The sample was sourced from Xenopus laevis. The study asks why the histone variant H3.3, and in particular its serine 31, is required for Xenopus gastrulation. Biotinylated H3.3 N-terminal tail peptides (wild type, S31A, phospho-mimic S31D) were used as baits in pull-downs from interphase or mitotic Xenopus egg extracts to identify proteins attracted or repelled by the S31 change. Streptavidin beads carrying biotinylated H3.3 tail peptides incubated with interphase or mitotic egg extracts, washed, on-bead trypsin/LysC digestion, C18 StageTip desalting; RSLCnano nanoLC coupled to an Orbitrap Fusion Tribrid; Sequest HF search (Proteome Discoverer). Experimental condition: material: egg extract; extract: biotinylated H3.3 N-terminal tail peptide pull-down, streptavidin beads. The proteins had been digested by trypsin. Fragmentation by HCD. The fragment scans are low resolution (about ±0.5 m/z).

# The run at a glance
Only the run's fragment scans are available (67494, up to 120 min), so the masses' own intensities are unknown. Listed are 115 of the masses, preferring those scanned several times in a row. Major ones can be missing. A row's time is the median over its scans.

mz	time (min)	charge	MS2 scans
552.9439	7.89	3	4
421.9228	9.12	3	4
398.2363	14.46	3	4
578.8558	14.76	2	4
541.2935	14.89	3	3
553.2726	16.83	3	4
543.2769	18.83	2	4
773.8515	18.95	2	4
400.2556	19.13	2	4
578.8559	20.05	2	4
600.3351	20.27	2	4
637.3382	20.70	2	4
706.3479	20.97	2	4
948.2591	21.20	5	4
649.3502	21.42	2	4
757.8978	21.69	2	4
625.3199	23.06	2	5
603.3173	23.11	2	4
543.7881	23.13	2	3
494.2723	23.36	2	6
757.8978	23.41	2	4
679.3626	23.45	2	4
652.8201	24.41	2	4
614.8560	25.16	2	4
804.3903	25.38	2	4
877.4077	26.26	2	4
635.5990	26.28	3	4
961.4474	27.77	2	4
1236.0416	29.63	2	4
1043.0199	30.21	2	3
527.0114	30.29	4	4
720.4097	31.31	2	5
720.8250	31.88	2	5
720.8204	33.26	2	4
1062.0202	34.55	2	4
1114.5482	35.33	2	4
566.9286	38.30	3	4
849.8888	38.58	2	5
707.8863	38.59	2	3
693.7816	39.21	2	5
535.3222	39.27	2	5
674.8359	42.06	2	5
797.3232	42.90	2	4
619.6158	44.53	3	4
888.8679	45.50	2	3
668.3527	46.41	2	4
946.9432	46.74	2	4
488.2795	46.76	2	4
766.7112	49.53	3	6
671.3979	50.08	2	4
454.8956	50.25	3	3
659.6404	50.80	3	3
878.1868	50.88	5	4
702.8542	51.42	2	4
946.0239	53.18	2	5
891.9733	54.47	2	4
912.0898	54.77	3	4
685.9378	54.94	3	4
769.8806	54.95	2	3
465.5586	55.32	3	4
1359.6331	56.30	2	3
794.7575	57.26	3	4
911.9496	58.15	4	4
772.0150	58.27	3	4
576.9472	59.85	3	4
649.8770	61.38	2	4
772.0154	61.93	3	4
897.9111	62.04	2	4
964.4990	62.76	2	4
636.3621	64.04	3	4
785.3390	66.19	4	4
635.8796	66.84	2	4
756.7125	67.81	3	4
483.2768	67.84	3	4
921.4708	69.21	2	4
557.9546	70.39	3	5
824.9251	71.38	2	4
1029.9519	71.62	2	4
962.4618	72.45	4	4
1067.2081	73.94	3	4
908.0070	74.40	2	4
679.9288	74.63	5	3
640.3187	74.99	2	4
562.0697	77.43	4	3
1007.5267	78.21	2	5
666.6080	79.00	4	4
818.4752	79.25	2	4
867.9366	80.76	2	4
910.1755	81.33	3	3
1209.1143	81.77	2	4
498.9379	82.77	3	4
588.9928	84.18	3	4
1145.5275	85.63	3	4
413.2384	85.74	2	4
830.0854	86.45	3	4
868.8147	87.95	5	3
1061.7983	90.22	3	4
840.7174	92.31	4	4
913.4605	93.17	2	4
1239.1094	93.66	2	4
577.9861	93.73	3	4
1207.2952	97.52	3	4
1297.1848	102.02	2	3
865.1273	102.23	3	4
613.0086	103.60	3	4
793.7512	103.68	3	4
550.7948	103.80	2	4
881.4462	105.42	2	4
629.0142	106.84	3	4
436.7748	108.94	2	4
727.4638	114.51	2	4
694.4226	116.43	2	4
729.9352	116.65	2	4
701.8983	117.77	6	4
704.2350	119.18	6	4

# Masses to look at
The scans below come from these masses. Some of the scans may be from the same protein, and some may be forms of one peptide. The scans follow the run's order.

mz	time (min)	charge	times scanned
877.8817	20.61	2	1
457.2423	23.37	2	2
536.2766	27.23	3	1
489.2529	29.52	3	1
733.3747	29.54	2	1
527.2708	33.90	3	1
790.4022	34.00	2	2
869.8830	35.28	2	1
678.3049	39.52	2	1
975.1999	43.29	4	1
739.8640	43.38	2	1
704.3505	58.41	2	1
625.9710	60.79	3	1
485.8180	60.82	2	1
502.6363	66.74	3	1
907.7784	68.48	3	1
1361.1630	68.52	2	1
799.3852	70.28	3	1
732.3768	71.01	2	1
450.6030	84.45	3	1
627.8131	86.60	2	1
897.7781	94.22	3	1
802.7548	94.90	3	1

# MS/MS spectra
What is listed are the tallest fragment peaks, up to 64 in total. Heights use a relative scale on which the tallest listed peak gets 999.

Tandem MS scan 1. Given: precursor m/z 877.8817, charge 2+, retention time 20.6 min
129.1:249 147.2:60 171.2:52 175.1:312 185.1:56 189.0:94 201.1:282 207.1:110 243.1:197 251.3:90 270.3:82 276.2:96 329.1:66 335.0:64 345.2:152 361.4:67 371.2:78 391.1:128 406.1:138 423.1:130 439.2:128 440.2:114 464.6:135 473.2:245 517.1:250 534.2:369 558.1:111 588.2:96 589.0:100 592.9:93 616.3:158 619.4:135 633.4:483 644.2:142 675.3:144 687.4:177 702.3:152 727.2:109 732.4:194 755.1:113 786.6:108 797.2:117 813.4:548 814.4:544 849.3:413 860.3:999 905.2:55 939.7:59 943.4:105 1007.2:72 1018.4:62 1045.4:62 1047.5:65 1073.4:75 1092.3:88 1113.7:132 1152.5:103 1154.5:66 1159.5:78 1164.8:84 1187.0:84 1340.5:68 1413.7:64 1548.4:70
Labelled peaks:
* 207.1 = y(2) +ST
* 201.1 = b(2) +AE
* 702.3 = b(6)
* 473.2 = b(8)²⁺ +NE
* 1092.3 = b(9) +M[Oxidation]
* 189.0 = y(2)-H2O
Peptide call: AEMKELNEM[Oxidation]QQEAST
Reliability: good, 90%
Source protein: Thyroglobulin type-1 domain-containing protein (XELAEV_18028769mg, A0A974CS18)

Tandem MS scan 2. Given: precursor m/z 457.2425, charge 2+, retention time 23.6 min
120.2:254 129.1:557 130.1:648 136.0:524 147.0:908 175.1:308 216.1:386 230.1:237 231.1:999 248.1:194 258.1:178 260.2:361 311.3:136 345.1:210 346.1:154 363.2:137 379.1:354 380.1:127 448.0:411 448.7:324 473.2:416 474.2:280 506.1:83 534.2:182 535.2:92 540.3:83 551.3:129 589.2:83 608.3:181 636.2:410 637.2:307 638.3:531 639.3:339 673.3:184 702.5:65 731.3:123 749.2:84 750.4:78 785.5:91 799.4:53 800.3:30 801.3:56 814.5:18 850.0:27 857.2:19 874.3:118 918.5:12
Labelled peaks:
* 147.0 = y(1) +K
* 260.2 = y(2) +I
* 551.3 = y(4) +QY
* 638.3 = y(5) +S
* 785.5 = y(6) +F
* 363.2 = b(3) +QFS
* 129.1 = y(1)-H2O
* 534.2 = y(4)-NH3
* 258.1 = b(2)-H2O
* 345.1 = b(3)-H2O
* 473.2 = b(4)-H2O
* 636.2 = b(5)-H2O
* 749.2 = b(6)-H2O
* 248.1 = a(2)
* 448.0 = parent-H2O²⁺
* 120.2 = imm. F
* 136.0 = imm. Y
Peptide call: QFSQYIK
Reliability: good, 90%
Source protein: Large ribosomal subunit protein uL18A (rpl5-a, P15125) (or a close relative)

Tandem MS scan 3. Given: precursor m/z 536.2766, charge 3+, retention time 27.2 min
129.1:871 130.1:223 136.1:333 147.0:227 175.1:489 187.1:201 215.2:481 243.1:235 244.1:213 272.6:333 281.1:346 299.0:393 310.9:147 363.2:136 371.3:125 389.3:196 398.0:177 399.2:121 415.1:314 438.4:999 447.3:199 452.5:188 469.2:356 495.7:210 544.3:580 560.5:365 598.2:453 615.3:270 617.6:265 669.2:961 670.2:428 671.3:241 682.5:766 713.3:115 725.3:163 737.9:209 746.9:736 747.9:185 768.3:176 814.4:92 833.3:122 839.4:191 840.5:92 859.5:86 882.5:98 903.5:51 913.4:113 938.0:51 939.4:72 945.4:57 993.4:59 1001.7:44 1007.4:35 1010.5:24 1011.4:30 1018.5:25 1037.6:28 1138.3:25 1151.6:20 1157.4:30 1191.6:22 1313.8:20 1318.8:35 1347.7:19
Labelled peaks:
* 175.1 = y(1) +R
* 469.2 = y(3) +YM
* 598.2 = y(4) +E
* 669.2 = y(5) +A
* 768.3 = y(6) +V
* 882.5 = y(7) +N
* 1010.5 = y(8) +Q
* 299.0 = b(5)²⁺
* 725.3 = b(6) +Q
* 363.2 = b(6)²⁺
* 839.4 = b(7) +N
* 993.4 = y(8)-NH3
* 136.1 = imm. Y
* 670.2 = y(5) M+1
* 840.5 = b(7) M+1
Peptide call: KHIFAQNVAEYMR
Reliability: firm, 99%
Source protein: Large ribosomal subunit protein uL18A (rpl5-a, P15125)

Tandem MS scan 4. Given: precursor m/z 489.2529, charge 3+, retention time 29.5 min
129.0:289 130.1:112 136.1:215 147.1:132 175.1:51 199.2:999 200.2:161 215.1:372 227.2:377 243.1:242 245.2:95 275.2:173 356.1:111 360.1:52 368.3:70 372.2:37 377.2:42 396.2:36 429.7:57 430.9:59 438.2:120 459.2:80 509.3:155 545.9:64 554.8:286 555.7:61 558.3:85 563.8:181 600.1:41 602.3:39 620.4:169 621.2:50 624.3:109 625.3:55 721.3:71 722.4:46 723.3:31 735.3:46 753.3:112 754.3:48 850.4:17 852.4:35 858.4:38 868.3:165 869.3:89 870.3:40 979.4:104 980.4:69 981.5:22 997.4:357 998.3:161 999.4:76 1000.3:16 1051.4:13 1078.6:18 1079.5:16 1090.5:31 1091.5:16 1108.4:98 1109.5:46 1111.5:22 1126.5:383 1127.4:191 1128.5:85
Labelled peaks:
* 147.1 = y(1) +K
* 275.2 = y(2) +K
* 438.2 = y(3) +Y
* 509.3 = y(4) +A
* 624.3 = y(5) +D
* 753.3 = y(6) +E
* 377.2 = y(6)²⁺
* 868.3 = y(7) +D
* 997.4 = y(8) +E
* 1126.5 = y(9) +E
* 563.8 = y(9)²⁺
* 620.4 = y(10)²⁺ +I
* 227.2 = b(2) +LL
* 129.0 = y(1)-H2O
* 368.3 = y(6)-H2O²⁺
* 979.4 = y(8)-H2O
* 1108.4 = y(9)-H2O
* 554.8 = y(9)-H2O²⁺
* 199.2 = a(2)
* 136.1 = imm. Y
* 625.3 = y(5) M+1
* 754.3 = y(6) M+1
* 869.3 = y(7) M+1
* 980.4 = y(8)-H2O M+1
* 998.3 = y(8) M+1
* 1127.4 = y(9) M+1
Peptide call: LLIEEDEDAYKK
Reliability: firm, 99%
Source protein: a variant or close relative of Large ribosomal subunit protein uL18A (rpl5-a, P15125)

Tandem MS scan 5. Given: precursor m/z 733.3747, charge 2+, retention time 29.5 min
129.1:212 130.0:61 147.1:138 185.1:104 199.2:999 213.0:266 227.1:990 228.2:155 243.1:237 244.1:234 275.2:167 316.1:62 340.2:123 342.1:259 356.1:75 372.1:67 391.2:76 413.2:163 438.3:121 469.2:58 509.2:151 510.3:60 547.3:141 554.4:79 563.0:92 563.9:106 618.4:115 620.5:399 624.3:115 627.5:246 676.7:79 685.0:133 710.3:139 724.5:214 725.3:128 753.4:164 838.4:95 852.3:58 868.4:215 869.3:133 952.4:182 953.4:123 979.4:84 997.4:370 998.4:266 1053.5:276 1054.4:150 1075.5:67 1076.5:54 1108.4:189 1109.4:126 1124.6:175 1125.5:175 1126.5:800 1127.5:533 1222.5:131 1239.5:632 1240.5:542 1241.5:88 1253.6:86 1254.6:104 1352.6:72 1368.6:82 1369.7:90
The same neutral mass as scan 4, at another charge and at about the same time. Shared peaks include scan 4's y(4), y(5), y(6), y(7), y(8), y(9), y(9)²⁺ and y(10)²⁺.
Labelled peaks:
* 147.1 = y(1) +K
* 275.2 = y(2) +K
* 438.3 = y(3) +Y
* 509.2 = y(4) +A
* 624.3 = y(5) +D
* 753.4 = y(6) +E
* 868.4 = y(7) +D
* 997.4 = y(8) +E
* 1126.5 = y(9) +E
* 563.9 = y(9)²⁺
* 1239.5 = y(10) +I
* 620.5 = y(10)²⁺
* 1352.6 = y(11) +L
* 676.7 = y(11)²⁺
* 227.1 = b(2) +LL
* 340.2 = b(3) +I
* 469.2 = b(4) +E
* 129.1 = y(1)-H2O
* 979.4 = y(8)-H2O
* 1222.5 = y(10)-NH3
* 199.2 = a(2)
* 724.5 = parent-H2O²⁺
* 510.3 = y(4) M+1
* 869.3 = y(7) M+1
* 998.4 = y(8) M+1
* 1127.5 = y(9) M+1
* 1240.5 = y(10) M+1
Peptide call: LLIEEDEDAYKK
Reliability: firm, 99%
Source protein: a variant or close relative of Large ribosomal subunit protein uL18A (rpl5-a, P15125)

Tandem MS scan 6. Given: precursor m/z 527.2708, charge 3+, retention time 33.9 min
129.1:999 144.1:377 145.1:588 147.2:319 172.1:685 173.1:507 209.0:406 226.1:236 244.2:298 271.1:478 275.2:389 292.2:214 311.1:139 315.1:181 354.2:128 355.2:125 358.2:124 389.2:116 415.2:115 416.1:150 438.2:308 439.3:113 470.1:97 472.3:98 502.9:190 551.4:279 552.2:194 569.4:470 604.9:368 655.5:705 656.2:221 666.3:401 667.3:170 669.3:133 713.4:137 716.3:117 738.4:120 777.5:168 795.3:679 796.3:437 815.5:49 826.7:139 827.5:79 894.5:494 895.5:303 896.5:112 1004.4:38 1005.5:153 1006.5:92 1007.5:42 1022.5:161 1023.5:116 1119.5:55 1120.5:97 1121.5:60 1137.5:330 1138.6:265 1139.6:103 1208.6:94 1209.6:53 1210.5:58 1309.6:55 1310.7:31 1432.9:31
Labelled peaks:
* 147.2 = y(1) +K
* 275.2 = y(2) +K
* 438.2 = y(3) +Y
* 551.4 = y(4) +L
* 666.3 = y(5) +D
* 795.3 = y(6) +E
* 894.5 = y(7) +V
* 1022.5 = y(8) +Q
* 1137.5 = y(9) +D
* 569.4 = y(9)²⁺
* 1208.6 = y(10) +A
* 604.9 = y(10)²⁺
* 1309.6 = y(11) +T
* 655.5 = y(11)²⁺
* 172.1 = b(2) +NG
* 271.1 = b(3) +V
* 129.1 = y(1)-H2O
* 777.5 = y(6)-H2O
* 1004.4 = y(8)-H2O
* 1005.5 = y(8)-NH3
* 502.9 = y(8)-H2O²⁺
* 1119.5 = y(9)-H2O
* 1120.5 = y(9)-NH3
* 354.2 = b(4)-H2O
* 144.1 = a(2)
* 415.2 = a(5)
* 439.3 = y(3) M+1
* 667.3 = y(5) M+1
* 796.3 = y(6) M+1
* 895.5 = y(7) M+1
* 1006.5 = y(8)-NH3 M+1
* 1023.5 = y(8) M+1
* 1121.5 = y(9)-NH3 M+1
* 1138.6 = y(9) M+1
* 1209.6 = y(10) M+1
* 1310.7 = y(11) M+1
Peptide call: NGVTADQVEDLYKK
Reliability: firm, 99%
Source protein: Large ribosomal subunit protein uL18A (rpl5-a, P15125)

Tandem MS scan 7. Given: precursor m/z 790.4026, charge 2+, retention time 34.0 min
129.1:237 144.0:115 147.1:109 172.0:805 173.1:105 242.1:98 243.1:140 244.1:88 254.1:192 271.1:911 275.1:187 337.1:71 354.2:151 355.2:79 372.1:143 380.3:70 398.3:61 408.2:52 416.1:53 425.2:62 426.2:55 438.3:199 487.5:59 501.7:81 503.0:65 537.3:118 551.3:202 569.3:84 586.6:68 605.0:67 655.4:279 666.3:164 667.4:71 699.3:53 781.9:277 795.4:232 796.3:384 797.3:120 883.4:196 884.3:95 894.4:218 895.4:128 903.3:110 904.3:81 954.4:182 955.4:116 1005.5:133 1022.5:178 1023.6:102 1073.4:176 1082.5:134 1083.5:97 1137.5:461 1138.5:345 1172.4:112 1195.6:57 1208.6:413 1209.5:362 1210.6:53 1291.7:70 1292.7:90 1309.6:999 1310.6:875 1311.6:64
The same neutral mass as scan 6, in a different charge state and at about the same time. Shared peaks include scan 6's y(7), y(8), y(9), y(9)²⁺, y(10), y(10)²⁺, y(11) and y(11)²⁺.
Labelled peaks:
* 147.1 = y(1) +K
* 275.1 = y(2) +K
* 438.3 = y(3) +Y
* 551.3 = y(4) +L
* 666.3 = y(5) +D
* 795.4 = y(6) +E
* 894.4 = y(7) +V
* 1022.5 = y(8) +Q
* 1137.5 = y(9) +D
* 569.3 = y(9)²⁺
* 1208.6 = y(10) +A
* 605.0 = y(10)²⁺
* 1309.6 = y(11) +T
* 655.4 = y(11)²⁺
* 172.0 = b(2) +NG
* 271.1 = b(3) +V
* 372.1 = b(4) +T
* 129.1 = y(1)-H2O
* 1005.5 = y(8)-NH3
* 1291.7 = y(11)-H2O
* 254.1 = b(3)-NH3
* 354.2 = b(4)-H2O
* 425.2 = b(5)-H2O
* 144.0 = a(2)
* 243.1 = a(3)
* 667.4 = y(5) M+1
* 895.4 = y(7) M+1
* 1023.6 = y(8) M+1
* 1138.5 = y(9) M+1
* 1209.5 = y(10) M+1
* 1310.6 = y(11) M+1
Peptide call: NGVTADQVEDLYKK
Reliability: firm, 99%
Source protein: Large ribosomal subunit protein uL18A (rpl5-a, P15125)

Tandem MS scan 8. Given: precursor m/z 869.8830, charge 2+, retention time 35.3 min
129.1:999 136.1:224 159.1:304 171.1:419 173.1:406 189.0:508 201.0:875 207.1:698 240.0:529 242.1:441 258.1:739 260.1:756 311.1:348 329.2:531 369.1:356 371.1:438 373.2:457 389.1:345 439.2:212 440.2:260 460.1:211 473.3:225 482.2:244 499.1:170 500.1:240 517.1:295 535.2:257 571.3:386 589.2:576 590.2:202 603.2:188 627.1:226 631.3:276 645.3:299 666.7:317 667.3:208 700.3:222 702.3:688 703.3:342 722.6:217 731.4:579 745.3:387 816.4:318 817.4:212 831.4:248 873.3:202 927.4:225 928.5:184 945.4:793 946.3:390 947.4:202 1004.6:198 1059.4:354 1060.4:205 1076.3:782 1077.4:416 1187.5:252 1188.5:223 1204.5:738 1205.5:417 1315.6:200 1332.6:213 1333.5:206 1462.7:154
Relative to scan 1, the neutral mass is about 16.00 Da lighter. Shared peaks include that scan's b(2), b(6), b(8)²⁺ and y(2). Moved by the same mass: scan 1's b(9) to 1076.3.
Labelled peaks:
* 207.1 = y(2) +ST
* 535.2 = y(5) +QEA
* 201.0 = b(2) +AE
* 460.1 = b(4) +MK
* 589.2 = b(5) +E
* 702.3 = b(6) +L
* 816.4 = b(7) +N
* 945.4 = b(8) +E
* 473.3 = b(8)²⁺
* 1076.3 = b(9) +M
* 1204.5 = b(10) +Q
* 1332.6 = b(11) +Q
* 731.4 = b(12)²⁺ +E
* 517.1 = y(5)-H2O
* 645.3 = y(6)-H2O
* 571.3 = b(5)-H2O
* 927.4 = b(8)-H2O
* 1059.4 = b(9)-NH3
* 1187.5 = b(10)-NH3
* 1315.6 = b(11)-NH3
* 173.1 = a(2)
* 590.2 = b(5) M+1
* 703.3 = b(6) M+1
* 817.4 = b(7) M+1
* 946.3 = b(8) M+1
* 1060.4 = b(9)-NH3 M+1
* 1077.4 = b(9) M+1
* 1188.5 = b(10)-NH3 M+1
* 1205.5 = b(10) M+1
* 1333.5 = b(11) M+1
Peptide call: AEMKELNEMQQEAST
Reliability: firm, 99%
Source protein: Thyroglobulin type-1 domain-containing protein (XELAEV_18028769mg, A0A974CS18)

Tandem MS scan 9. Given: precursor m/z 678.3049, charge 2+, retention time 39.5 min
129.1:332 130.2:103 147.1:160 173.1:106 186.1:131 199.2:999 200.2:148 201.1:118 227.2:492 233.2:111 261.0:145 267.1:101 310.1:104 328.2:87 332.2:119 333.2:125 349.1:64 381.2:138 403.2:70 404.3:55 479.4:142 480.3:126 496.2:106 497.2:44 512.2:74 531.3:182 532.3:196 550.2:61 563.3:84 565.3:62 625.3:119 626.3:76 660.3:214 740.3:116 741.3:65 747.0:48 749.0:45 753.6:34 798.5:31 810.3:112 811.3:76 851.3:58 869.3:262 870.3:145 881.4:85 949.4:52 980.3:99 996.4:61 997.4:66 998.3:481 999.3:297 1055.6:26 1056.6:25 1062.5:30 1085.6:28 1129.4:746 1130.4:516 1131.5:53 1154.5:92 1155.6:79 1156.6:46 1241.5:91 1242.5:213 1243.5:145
Labelled peaks:
* 147.1 = y(1) +K
* 310.1 = y(2) +Y
* 381.2 = y(3) +A
* 496.2 = y(4) +D
* 625.3 = y(5) +E
* 740.3 = y(6) +D
* 869.3 = y(7) +E
* 998.3 = y(8) +E
* 1129.4 = y(9) +M
* 565.3 = y(9)²⁺
* 1242.5 = y(10) +L
* 227.2 = b(2) +LL
* 129.1 = y(1)-H2O
* 851.3 = y(7)-H2O
* 980.3 = y(8)-H2O
* 199.2 = a(2)
* 497.2 = y(4) M+1
* 741.3 = y(6) M+1
* 870.3 = y(7) M+1
* 999.3 = y(8) M+1
* 1130.4 = y(9) M+1
* 1243.5 = y(10) M+1
Peptide call: LLMEEDEDAYK
Reliability: firm, 99%
Source protein: Large ribosomal subunit protein uL18A (rpl5-a, P15125) (or a close relative)

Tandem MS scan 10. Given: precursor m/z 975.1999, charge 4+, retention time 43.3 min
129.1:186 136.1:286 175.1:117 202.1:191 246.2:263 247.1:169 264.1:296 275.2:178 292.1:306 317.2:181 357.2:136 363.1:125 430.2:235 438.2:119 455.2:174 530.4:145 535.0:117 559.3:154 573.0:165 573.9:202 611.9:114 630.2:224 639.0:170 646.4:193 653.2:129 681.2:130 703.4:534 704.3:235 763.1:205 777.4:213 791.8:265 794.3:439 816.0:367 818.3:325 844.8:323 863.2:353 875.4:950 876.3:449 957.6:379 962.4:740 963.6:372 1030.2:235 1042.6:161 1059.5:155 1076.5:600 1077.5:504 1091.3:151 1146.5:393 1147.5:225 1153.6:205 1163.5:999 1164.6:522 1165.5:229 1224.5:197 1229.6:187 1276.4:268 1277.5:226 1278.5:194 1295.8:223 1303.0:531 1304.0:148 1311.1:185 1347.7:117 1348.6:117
Labelled peaks:
* 175.1 = y(1) +R
* 246.2 = y(2) +A
* 317.2 = y(3) +A
* 430.2 = y(4) +L
* 559.3 = y(5) +E
* 646.4 = y(6) +S
* 703.4 = y(7) +G
* 818.3 = y(8) +D
* 875.4 = y(9) +G
* 962.4 = y(10) +S
* 1076.5 = y(11) +N
* 1163.5 = y(12) +S
* 639.0 = y(13)²⁺ +L
* 1347.7 = y(14) +A
* 292.1 = b(2) +QY
* 455.2 = b(3) +Y
* 1311.1 = b(25)²⁺
* 1153.6 = y(24)-H2O²⁺
* 275.2 = b(2)-NH3
* 681.2 = b(5)-NH3
* 794.3 = b(6)-NH3
* 264.1 = a(2)
* 438.2 = b(3)-NH3 or y(9)²⁺
* 136.1 = imm. Y
* 704.3 = y(7) M+1
* 876.3 = y(9) M+1
* 963.6 = y(10) M+1
* 1077.5 = y(11) M+1
* 1164.6 = y(12) M+1
* 1348.6 = y(14) M+1
Peptide call: QYYENLSMGSASNKPHNSPQSAASALSNSGDGSELAAR picked at isotope +1
Reliability: good, 85%
Source protein: Elongation factor 1-delta (eef1d, P29693)

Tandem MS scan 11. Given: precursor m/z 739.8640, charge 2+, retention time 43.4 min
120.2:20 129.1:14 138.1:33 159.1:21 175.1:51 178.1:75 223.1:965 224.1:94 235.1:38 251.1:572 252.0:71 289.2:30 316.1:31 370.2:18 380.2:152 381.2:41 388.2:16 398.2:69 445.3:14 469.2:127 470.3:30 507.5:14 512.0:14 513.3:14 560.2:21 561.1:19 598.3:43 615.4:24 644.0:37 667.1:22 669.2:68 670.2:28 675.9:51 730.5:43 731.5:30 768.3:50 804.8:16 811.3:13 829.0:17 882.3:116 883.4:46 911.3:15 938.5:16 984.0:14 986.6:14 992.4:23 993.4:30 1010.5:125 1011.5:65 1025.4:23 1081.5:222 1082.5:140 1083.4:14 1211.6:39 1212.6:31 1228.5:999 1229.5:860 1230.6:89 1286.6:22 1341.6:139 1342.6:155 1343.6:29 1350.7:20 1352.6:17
Compared with scan 3, the neutral mass is about 128.09 Da lighter. The peaks in common include that scan's y(1), y(4), y(5), y(6) and y(7).
Labelled peaks:
* 175.1 = y(1) +R
* 598.3 = y(4) +EYM
* 669.2 = y(5) +A
* 768.3 = y(6) +V
* 882.3 = y(7) +N
* 1081.5 = y(9) +AQ
* 1228.5 = y(10) +F
* 1341.6 = y(11) +I
* 251.1 = b(2) +HI
* 398.2 = b(3) +F
* 289.2 = y(2)-NH3
* 1211.6 = y(10)-NH3
* 380.2 = b(3)-H2O
* 1286.6 = b(11)-H2O
* 223.1 = a(2)
* 370.2 = a(3)
* 469.2 = y(3) or b(4)
* 1010.5 = b(9) or y(8)
* 670.2 = y(5) M+1
* 883.4 = y(7) M+1
* 1082.5 = y(9) M+1
* 1212.6 = y(10)-NH3 M+1
* 1229.5 = y(10) M+1
Peptide call: HIFAQNVAEYMR
Reliability: firm, 99%
Source protein: Large ribosomal subunit protein uL18A (rpl5-a, P15125)

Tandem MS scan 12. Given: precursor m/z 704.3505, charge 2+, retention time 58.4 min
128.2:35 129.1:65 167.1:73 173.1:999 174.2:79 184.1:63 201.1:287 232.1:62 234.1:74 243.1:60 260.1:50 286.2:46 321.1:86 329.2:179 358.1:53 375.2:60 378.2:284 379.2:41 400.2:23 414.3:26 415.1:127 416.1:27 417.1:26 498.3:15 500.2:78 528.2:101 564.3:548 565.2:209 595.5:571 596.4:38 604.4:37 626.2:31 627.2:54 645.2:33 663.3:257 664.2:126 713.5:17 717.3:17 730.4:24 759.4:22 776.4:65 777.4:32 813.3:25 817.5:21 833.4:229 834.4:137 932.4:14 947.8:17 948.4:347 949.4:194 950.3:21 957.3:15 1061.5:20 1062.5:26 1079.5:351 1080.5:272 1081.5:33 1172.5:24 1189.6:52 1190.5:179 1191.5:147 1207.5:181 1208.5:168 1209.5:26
Labelled peaks:
* 234.1 = y(2) +SK
* 321.1 = y(3) +S
* 378.2 = y(4) +G
* 564.3 = y(5) +W
* 663.3 = y(6) +V
* 776.4 = y(7) +L
* 833.4 = y(8) +G
* 948.4 = y(9) +D
* 1079.5 = y(10) +M
* 1207.5 = y(11) +Q
* 201.1 = b(2) +TV
* 329.2 = b(3) +Q
* 129.1 = y(1)-H2O
* 759.4 = y(7)-NH3
* 1061.5 = y(10)-H2O
* 1062.5 = y(10)-NH3
* 1189.6 = y(11)-H2O
* 1190.5 = y(11)-NH3
* 595.5 = y(11)-H2O²⁺
* 184.1 = b(2)-NH3
* 173.1 = a(2)
* 379.2 = y(4) M+1
* 565.2 = y(5) M+1
* 664.2 = y(6) M+1
* 777.4 = y(7) M+1
* 834.4 = y(8) M+1
* 949.4 = y(9) M+1
* 1080.5 = y(10) M+1
* 1191.5 = y(11)-NH3 M+1
* 1208.5 = y(11) M+1
Peptide call: TVQMDGLVWGSSK
Reliability: firm, 99%
Source protein: Elongation factor 1-delta (eef1d, P29693)

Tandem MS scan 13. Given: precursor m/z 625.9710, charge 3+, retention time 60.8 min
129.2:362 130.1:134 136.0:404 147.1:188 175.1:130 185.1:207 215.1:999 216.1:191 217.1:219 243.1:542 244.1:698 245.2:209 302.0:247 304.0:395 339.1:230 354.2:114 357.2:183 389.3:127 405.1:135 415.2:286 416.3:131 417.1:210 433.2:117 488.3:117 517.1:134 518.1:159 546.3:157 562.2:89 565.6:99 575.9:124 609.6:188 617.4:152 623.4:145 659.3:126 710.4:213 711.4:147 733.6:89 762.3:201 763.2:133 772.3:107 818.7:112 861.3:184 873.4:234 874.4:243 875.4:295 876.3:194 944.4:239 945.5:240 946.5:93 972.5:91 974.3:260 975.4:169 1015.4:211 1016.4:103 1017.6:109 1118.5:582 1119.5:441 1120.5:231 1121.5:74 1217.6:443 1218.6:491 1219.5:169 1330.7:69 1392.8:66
Labelled peaks:
* 147.1 = y(1) +K
* 244.1 = y(2) +P
* 357.2 = y(3) +L
* 623.4 = y(5) +HE
* 710.4 = y(6) +S
* 873.4 = y(7) +Y
* 944.4 = y(8) +A
* 1015.4 = y(9) +A
* 1118.5 = y(10) +C
* 1217.6 = y(11) +V
* 609.6 = y(11)²⁺
* 1330.7 = y(12) +I
* 243.1 = b(2) +IE
* 415.2 = b(4) +GD
* 546.3 = b(5) +M
* 659.3 = b(6) +I
* 861.3 = b(8) +VC
* 129.2 = y(1)-H2O
* 215.1 = a(2)
* 339.1 = y(3)-H2O or y(9)³⁺
* 136.0 = imm. Y
* 1016.4 = y(9) M+1
* 1119.5 = y(10) M+1
Peptide call: IEGDMIVCAAYSHELPK
Reliability: firm, 99%
Source protein: a variant or close relative of Large ribosomal subunit protein uL18A (rpl5-a, P15125)

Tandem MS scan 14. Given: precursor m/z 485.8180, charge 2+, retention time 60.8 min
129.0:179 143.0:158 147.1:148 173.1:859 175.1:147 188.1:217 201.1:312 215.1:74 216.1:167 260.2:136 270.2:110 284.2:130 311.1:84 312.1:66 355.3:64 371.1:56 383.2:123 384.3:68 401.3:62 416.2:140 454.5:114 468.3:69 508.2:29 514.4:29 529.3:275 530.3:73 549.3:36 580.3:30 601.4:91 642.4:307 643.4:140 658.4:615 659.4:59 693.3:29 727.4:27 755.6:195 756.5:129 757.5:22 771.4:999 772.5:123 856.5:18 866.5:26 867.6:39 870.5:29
Labelled peaks:
* 147.1 = y(1) +K
* 260.2 = y(2) +L
* 416.2 = y(4) +GV
* 529.3 = y(5) +L
* 642.4 = y(6) +I
* 755.6 = y(7) +L
* 216.1 = b(2) +NT
* 129.0 = y(1)-H2O
* 311.1 = b(3)-H2O
* 693.3 = b(7)-H2O
* 188.1 = a(2)
* 530.3 = y(5) M+1
* 643.4 = y(6) M+1
Peptide call: NTLILGVLK
Reliability: firm, 99%
Source protein: Centromere/kinetochore protein zw10 homolog (zw10.S, A8WH38)

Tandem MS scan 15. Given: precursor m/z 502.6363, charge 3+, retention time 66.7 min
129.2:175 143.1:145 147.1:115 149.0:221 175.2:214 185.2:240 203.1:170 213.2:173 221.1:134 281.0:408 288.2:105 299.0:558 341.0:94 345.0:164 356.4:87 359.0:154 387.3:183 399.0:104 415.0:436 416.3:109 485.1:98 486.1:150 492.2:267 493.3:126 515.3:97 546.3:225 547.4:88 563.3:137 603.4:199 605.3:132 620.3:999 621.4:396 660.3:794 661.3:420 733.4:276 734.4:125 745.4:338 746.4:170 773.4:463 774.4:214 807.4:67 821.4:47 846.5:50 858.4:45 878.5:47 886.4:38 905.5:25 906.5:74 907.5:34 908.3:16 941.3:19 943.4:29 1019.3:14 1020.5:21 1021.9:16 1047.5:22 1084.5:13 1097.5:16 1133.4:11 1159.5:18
Labelled peaks:
* 147.1 = y(1) +K
* 416.3 = y(3) +LR
* 563.3 = y(4) +F
* 620.3 = y(5) +G
* 733.4 = y(6) +I
* 846.5 = y(7) +L
* 660.3 = b(5)
* 773.4 = b(6) +L
* 387.3 = b(6)²⁺
* 886.4 = b(7) +I
* 943.4 = b(8) +G
* 603.4 = y(5)-NH3
* 621.4 = y(5) M+1
* 661.3 = b(5) M+1
* 734.4 = y(6) M+1
* 774.4 = b(6) M+1
Peptide call: RLFENLIGFLRK
Reliability: firm, 99%
Source protein: Origin recognition complex subunit 3 (orc3.S, O93513)

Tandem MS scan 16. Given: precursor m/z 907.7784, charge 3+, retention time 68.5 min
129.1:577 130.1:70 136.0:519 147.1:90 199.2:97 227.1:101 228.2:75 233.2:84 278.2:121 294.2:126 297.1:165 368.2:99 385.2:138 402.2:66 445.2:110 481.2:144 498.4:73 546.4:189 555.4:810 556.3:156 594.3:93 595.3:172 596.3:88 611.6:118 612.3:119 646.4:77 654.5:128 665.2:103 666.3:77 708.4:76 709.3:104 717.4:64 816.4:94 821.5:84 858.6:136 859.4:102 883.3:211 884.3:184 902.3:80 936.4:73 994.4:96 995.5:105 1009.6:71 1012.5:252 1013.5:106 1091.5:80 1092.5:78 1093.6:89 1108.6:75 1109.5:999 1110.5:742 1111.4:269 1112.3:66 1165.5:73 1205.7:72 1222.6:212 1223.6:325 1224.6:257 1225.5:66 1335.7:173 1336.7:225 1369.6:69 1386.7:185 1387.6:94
Labelled peaks:
* 147.1 = y(1) +K
* 294.2 = y(2) +F
* 665.2 = y(6)
* 883.3 = y(8) +CD
* 1012.5 = y(9) +E
* 1109.5 = y(10) +P
* 555.4 = y(10)²⁺
* 1223.6 = y(11) +N
* 1386.7 = y(12) +Y
* 595.3 = b(6)
* 708.4 = b(7) +L
* 821.5 = b(8) +I
* 1222.6 = b(12)
* 1335.7 = b(13) +L
* 129.1 = y(1)-H2O
* 994.4 = y(9)-H2O
* 995.5 = y(9)-NH3
* 1091.5 = y(10)-H2O
* 1369.6 = y(12)-NH3
* 368.2 = a(4)
* 546.4 = y(5)-H2O or y(10)-H2O²⁺
* 612.3 = y(11)²⁺ or b(12)²⁺
* 136.0 = imm. Y
* 596.3 = b(6) M+1
* 1013.5 = y(9) M+1
* 1110.5 = y(10) M+1
* 1224.6 = y(11) M+1
* 1387.6 = y(12) M+1
Peptide call: VKPAQALIDNDGLYNPECDTNGVFK
Reliability: firm, 99%
Source protein: Thyroglobulin type-1 domain-containing protein (XELAEV_18028769mg, A0A974CS18)

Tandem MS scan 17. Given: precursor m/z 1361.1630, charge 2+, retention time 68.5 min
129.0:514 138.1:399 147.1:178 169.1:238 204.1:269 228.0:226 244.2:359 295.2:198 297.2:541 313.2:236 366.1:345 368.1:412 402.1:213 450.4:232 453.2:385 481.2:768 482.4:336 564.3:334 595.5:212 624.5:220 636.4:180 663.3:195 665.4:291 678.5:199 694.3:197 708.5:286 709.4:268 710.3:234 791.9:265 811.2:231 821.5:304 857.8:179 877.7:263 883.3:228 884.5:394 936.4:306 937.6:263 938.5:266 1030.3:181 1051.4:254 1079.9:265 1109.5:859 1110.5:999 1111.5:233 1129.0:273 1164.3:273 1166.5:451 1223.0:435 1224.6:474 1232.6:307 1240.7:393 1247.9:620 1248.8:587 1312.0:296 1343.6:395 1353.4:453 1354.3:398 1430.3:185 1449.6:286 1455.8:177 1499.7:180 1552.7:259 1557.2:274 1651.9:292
Same neutral mass as scan 16, at another charge and at about the same time. Shared peaks include that scan's b(6), b(7), b(8), y(1), y(6), y(8) and y(10).
Labelled peaks:
* 147.1 = y(1) +K
* 450.4 = y(4) +GVF
* 564.3 = y(5) +N
* 665.4 = y(6) +T
* 883.3 = y(8) +CD
* 1109.5 = y(10) +PE
* 1499.7 = y(13) +LYN
* 1247.9 = y(23)²⁺
* 595.5 = b(6)
* 708.5 = b(7) +L
* 821.5 = b(8) +I
* 936.4 = b(9) +D
* 129.0 = y(1)-H2O
* 297.2 = a(3)
Peptide call: VKPAQALIDNDGLYNPECDTNGVFK
Reliability: firm, 98%
Source protein: Thyroglobulin type-1 domain-containing protein (XELAEV_18028769mg, A0A974CS18)

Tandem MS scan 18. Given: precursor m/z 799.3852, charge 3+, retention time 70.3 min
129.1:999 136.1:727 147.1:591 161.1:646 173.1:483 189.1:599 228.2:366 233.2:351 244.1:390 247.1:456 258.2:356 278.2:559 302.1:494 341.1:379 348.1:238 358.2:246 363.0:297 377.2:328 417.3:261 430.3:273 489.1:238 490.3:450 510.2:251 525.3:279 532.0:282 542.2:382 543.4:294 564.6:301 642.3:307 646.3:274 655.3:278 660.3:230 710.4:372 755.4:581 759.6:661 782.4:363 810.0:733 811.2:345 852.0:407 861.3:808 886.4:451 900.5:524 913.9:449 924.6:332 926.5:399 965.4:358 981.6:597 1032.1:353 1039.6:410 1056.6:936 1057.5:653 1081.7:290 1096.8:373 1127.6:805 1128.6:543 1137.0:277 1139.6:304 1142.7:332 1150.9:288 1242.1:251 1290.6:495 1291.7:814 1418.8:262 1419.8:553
Labelled peaks:
* 147.1 = y(1) +K
* 278.2 = y(2) +M
* 377.2 = y(3) +V
* 490.3 = y(4) +L
* 755.4 = y(6) +HQ
* 886.4 = y(7) +M
* 1056.6 = y(9) +GL
* 1127.6 = y(10) +A
* 564.6 = y(10)²⁺
* 1290.6 = y(11) +Y
* 646.3 = y(11)²⁺
* 1418.8 = y(12) +Q
* 759.6 = y(13)²⁺ +V
* 810.0 = y(14)²⁺ +T
* 924.6 = y(16)²⁺ +QT
* 981.6 = y(17)²⁺ +N
* 189.1 = b(2) +ST
* 129.1 = y(1)-H2O
* 302.1 = b(3)-H2O
* 861.3 = b(8)-H2O
* 161.1 = a(2)
* 136.1 = imm. Y
* 1057.5 = y(9) M+1
* 1128.6 = y(10) M+1
Peptide call: STMDNQTTVQYAGLMHQLVMK
Reliability: firm, 99%
Source protein: Roadblock/LAMTOR2 domain-containing protein (XELAEV_18046610mg, A0A974H132)

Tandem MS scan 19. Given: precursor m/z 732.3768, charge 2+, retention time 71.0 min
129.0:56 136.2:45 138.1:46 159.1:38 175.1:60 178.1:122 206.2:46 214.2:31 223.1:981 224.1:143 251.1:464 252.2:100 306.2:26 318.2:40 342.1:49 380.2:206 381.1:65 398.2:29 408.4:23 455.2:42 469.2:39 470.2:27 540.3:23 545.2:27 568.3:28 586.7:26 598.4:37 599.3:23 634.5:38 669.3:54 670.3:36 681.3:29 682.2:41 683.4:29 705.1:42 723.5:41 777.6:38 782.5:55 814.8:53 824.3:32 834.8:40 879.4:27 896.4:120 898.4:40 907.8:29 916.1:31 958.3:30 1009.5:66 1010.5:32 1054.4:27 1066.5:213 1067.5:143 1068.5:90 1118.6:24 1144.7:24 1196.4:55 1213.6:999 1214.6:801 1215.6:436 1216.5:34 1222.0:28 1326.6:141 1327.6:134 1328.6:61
Labelled peaks:
* 175.1 = y(1) +R
* 306.2 = y(2) +M
* 469.2 = y(3) +Y
* 669.3 = y(5) +AE
* 782.5 = y(6) +I
* 896.4 = y(7) +N
* 1009.5 = y(8) +L
* 1066.5 = y(9) +G
* 1213.6 = y(10) +F
* 1326.6 = y(11) +I
* 251.1 = b(2) +HI
* 398.2 = b(3) +F
* 455.2 = b(4) +G
* 568.3 = b(5) +L
* 682.2 = b(6) +N
* 879.4 = y(7)-NH3
* 380.2 = b(3)-H2O
* 223.1 = a(2)
* 540.3 = a(5)
* 136.2 = imm. Y
* 1010.5 = y(8) M+1
* 1067.5 = y(9) M+1
* 1214.6 = y(10) M+1
* 1327.6 = y(11) M+1
Peptide call: HIFGLNIAEYMR
Reliability: firm, 99%
Source protein: a variant or close relative of Large ribosomal subunit protein uL18A (rpl5-a, P15125)

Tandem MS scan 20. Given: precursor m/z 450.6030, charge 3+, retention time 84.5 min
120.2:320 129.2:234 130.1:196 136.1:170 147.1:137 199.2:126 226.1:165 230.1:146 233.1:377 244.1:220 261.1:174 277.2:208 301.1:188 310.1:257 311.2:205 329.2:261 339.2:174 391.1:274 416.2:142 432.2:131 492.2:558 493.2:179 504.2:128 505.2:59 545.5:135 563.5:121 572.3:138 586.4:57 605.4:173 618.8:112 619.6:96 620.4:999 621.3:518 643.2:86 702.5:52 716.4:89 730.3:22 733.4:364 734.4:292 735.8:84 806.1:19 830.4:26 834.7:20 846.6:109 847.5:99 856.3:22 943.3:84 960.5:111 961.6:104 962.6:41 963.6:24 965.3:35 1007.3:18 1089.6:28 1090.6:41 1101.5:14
Compared with scan 15, this peptide measures about 156.10 Da lighter. Recurring here: that scan's y(1), y(3), y(4), y(5), y(6) and y(7). Shifted by that mass: scan 15's b(5) to 504.2 (b(4) here), b(7) to 730.3 (b(6) here).
Labelled peaks:
* 147.1 = y(1) +K
* 416.2 = y(3) +LR
* 563.5 = y(4) +F
* 620.4 = y(5) +G
* 733.4 = y(6) +I
* 846.6 = y(7) +L
* 960.5 = y(8) +N
* 1089.6 = y(9) +E
* 545.5 = y(9)²⁺
* 618.8 = y(10)²⁺ +F
* 261.1 = b(2) +LF
* 504.2 = b(4) +EN
* 730.3 = b(6) +LI
* 716.4 = y(6)-NH3
* 233.1 = a(2)
* 120.2 = imm. F
* 621.3 = y(5) M+1
Peptide call: LFENLIGFLRK
Reliability: firm, 99%
Source protein: Origin recognition complex subunit 3 (orc3.S, O93513)

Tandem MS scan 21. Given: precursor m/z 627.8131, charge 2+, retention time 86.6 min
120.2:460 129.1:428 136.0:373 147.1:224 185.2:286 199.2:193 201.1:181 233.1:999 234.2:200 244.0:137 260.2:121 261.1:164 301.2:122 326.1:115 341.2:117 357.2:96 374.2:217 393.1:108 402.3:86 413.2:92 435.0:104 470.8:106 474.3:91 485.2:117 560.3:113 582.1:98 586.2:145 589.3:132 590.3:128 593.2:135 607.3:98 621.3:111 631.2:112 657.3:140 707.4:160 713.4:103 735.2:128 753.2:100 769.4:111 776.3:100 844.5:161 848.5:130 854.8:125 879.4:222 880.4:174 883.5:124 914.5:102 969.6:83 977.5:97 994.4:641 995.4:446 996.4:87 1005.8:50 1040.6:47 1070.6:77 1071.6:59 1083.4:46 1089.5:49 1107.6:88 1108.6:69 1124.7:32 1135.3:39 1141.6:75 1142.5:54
Labelled peaks:
* 147.1 = y(1) +K
* 260.2 = y(2) +L
* 374.2 = y(3) +N
* 560.3 = y(4) +W
* 707.4 = y(5) +F
* 879.4 = y(7) +GD
* 994.4 = y(8) +D
* 1107.6 = y(9) +L
* 261.1 = b(2) +FL
* 129.1 = y(1)-H2O
* 357.2 = y(3)-NH3
* 1089.5 = y(9)-H2O
* 233.1 = a(2)
* 977.5 = b(8)-H2O or y(8)-NH3
Peptide call: FLDGDFWNLK
Reliability: firm, 99%
Source protein: Acyl-coenzyme A oxidase (acoxl.L, A0A1L8G6Z4)

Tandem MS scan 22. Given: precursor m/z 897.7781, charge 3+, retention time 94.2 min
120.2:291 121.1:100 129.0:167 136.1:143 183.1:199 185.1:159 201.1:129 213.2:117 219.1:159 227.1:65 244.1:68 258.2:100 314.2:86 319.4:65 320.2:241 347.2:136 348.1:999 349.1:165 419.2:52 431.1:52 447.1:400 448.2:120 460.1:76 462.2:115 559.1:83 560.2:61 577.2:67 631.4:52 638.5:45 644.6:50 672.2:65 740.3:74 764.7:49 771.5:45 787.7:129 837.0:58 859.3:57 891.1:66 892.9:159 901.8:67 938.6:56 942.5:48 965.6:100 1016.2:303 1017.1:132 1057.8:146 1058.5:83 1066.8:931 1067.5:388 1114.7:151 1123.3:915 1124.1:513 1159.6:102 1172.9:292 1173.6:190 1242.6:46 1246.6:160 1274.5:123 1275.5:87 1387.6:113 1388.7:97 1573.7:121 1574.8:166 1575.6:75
Labelled peaks:
* 347.2 = y(3) +AEK
* 462.2 = y(4) +D
* 577.2 = y(5) +D
* 740.3 = y(6) +Y
* 1159.6 = y(9) +KYK
* 1274.5 = y(10) +D
* 1387.6 = y(11) +L
* 1573.7 = y(12) +W
* 787.7 = y(12)²⁺
* 837.0 = y(13)²⁺ +V
* 965.6 = y(15)²⁺ +EQ
* 1016.2 = y(16)²⁺ +T
* 1066.8 = y(17)²⁺ +T
* 1123.3 = y(18)²⁺ +I
* 1246.6 = y(20)²⁺ +FV
* 201.1 = b(2) +[Acetyl]-SA
* 348.1 = b(3) +F
* 447.1 = b(4) +V
* 1058.5 = b(17)²⁺
* 1173.6 = b(19)²⁺ +DD
* 129.0 = y(1)-H2O
* 258.2 = y(2)-H2O
* 559.1 = y(5)-H2O
* 183.1 = b(2)-H2O
* 320.2 = a(3)
* 419.2 = a(4)
* 120.2 = imm. F
* 136.1 = imm. Y
* 448.2 = b(4) M+1
* 1275.5 = y(10) M+1
* 1388.7 = y(11) M+1
Peptide call: [Acetyl]-SAFVITTEQVWLDKYKYDDAEK
Reliability: firm, 99%
Source protein: Elongation factor 1-delta (eef1d, P29693)

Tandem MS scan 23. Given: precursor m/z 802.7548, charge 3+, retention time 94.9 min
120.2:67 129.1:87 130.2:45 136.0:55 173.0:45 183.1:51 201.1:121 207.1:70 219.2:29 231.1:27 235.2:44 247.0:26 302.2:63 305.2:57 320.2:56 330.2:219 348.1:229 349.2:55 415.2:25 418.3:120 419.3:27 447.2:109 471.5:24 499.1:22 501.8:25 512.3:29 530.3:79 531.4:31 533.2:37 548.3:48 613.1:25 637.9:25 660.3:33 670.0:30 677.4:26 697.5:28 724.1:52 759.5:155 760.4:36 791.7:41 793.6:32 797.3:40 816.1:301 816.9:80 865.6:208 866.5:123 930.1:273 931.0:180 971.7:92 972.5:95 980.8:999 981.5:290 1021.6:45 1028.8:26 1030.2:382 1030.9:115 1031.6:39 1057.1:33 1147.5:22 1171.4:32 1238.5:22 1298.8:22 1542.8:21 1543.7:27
Labelled peaks:
* 305.2 = y(3) +GTK
* 418.3 = y(4) +L
* 533.2 = y(5) +D
* 724.1 = y(13)²⁺
* 759.5 = y(14)²⁺ +A
* 816.1 = y(15)²⁺ +L
* 865.6 = y(16)²⁺ +V
* 930.1 = y(17)²⁺ +E
* 980.8 = y(18)²⁺ +T
* 1030.2 = y(19)²⁺ +V
* 201.1 = b(2) +[Acetyl]-AS
* 348.1 = b(3) +F
* 447.2 = b(4) +V
* 548.3 = b(5) +T
* 677.4 = b(6) +E
* 129.1 = y(1)-H2O
* 231.1 = y(2)-NH3
* 971.7 = y(18)-H2O²⁺
* 183.1 = b(2)-H2O
* 330.2 = b(3)-H2O
* 530.3 = b(5)-H2O
* 173.0 = a(2)
* 320.2 = a(3)
* 120.2 = imm. F
* 419.3 = y(4) M+1
* 531.4 = b(5)-H2O M+1
Peptide call: [Acetyl]-ASFVTEVLANSGRLEKEDLGTK
Reliability: firm, 99%
Source protein: Centromere/kinetochore protein zw10 homolog (zw10.S, A8WH38)

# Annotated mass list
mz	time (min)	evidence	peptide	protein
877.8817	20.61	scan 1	AEMKELNEM[Oxidation]QQEAST	Thyroglobulin type-1 domain-containing protein (A0A974CS18)
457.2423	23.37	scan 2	QFSQYIK	rpl5-a (or a close relative)
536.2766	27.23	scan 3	KHIFAQNVAEYMR	rpl5-a
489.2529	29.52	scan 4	LLIEEDEDAYKK	a variant or close relative of rpl5-a
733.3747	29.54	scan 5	LLIEEDEDAYKK	a variant or close relative of rpl5-a
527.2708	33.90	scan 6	NGVTADQVEDLYKK	rpl5-a
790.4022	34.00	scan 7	NGVTADQVEDLYKK	rpl5-a
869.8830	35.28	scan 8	AEMKELNEMQQEAST	Thyroglobulin type-1 domain-containing protein (A0A974CS18)
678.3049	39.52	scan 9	LLMEEDEDAYK	rpl5-a (or a close relative)
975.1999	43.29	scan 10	QYYENLSMGSASNKPHNSPQSAASALSNSGDGSELAAR picked at isotope +1	eef1d
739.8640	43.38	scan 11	HIFAQNVAEYMR	rpl5-a
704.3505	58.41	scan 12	TVQMDGLVWGSSK	eef1d
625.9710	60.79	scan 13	IEGDMIVCAAYSHELPK	a variant or close relative of rpl5-a
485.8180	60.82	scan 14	NTLILGVLK	zw10.S
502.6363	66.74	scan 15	RLFENLIGFLRK	orc3.S
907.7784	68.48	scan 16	VKPAQALIDNDGLYNPECDTNGVFK	Thyroglobulin type-1 domain-containing protein (A0A974CS18)
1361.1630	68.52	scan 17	VKPAQALIDNDGLYNPECDTNGVFK	Thyroglobulin type-1 domain-containing protein (A0A974CS18)
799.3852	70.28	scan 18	STMDNQTTVQYAGLMHQLVMK	Roadblock/LAMTOR2 domain-containing protein (A0A974H132)
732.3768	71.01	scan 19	HIFGLNIAEYMR	a variant or close relative of rpl5-a
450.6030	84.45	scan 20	LFENLIGFLRK	orc3.S
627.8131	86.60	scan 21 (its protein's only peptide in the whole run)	FLDGDFWNLK	acoxl.L (rests on one peptide)
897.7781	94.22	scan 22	[Acetyl]-SAFVITTEQVWLDKYKYDDAEK	eef1d
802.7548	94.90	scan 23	[Acetyl]-ASFVTEVLANSGRLEKEDLGTK	zw10.S

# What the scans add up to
- Scans 1, 8, 16 and 17: 2 peptides of Thyroglobulin type-1 domain-containing protein (XELAEV_18028769mg, A0A974CS18). These scans cover residues 84-108 and 300-314 of its 314 residues.
- Scans 2, 3, 4, 5, 6, 7, 9, 11, 13 and 19: 8 peptides of Large ribosomal subunit protein uL18A (rpl5-a, P15125) or of its close relatives.
- Scans 10, 12 and 22: 3 peptides of Elongation factor 1-delta (eef1d, P29693). These scans cover residues 2-61 and 204-216 of its 265 residues.
- Scans 14 and 23: 2 peptides of Centromere/kinetochore protein zw10 homolog (zw10.S, A8WH38). These scans cover residues 2-23 and 102-110 of its 776 residues.
- Scans 15 and 20: 2 peptides of Origin recognition complex subunit 3 (orc3.S, O93513). These scans cover residues 68-79 of its 709 residues.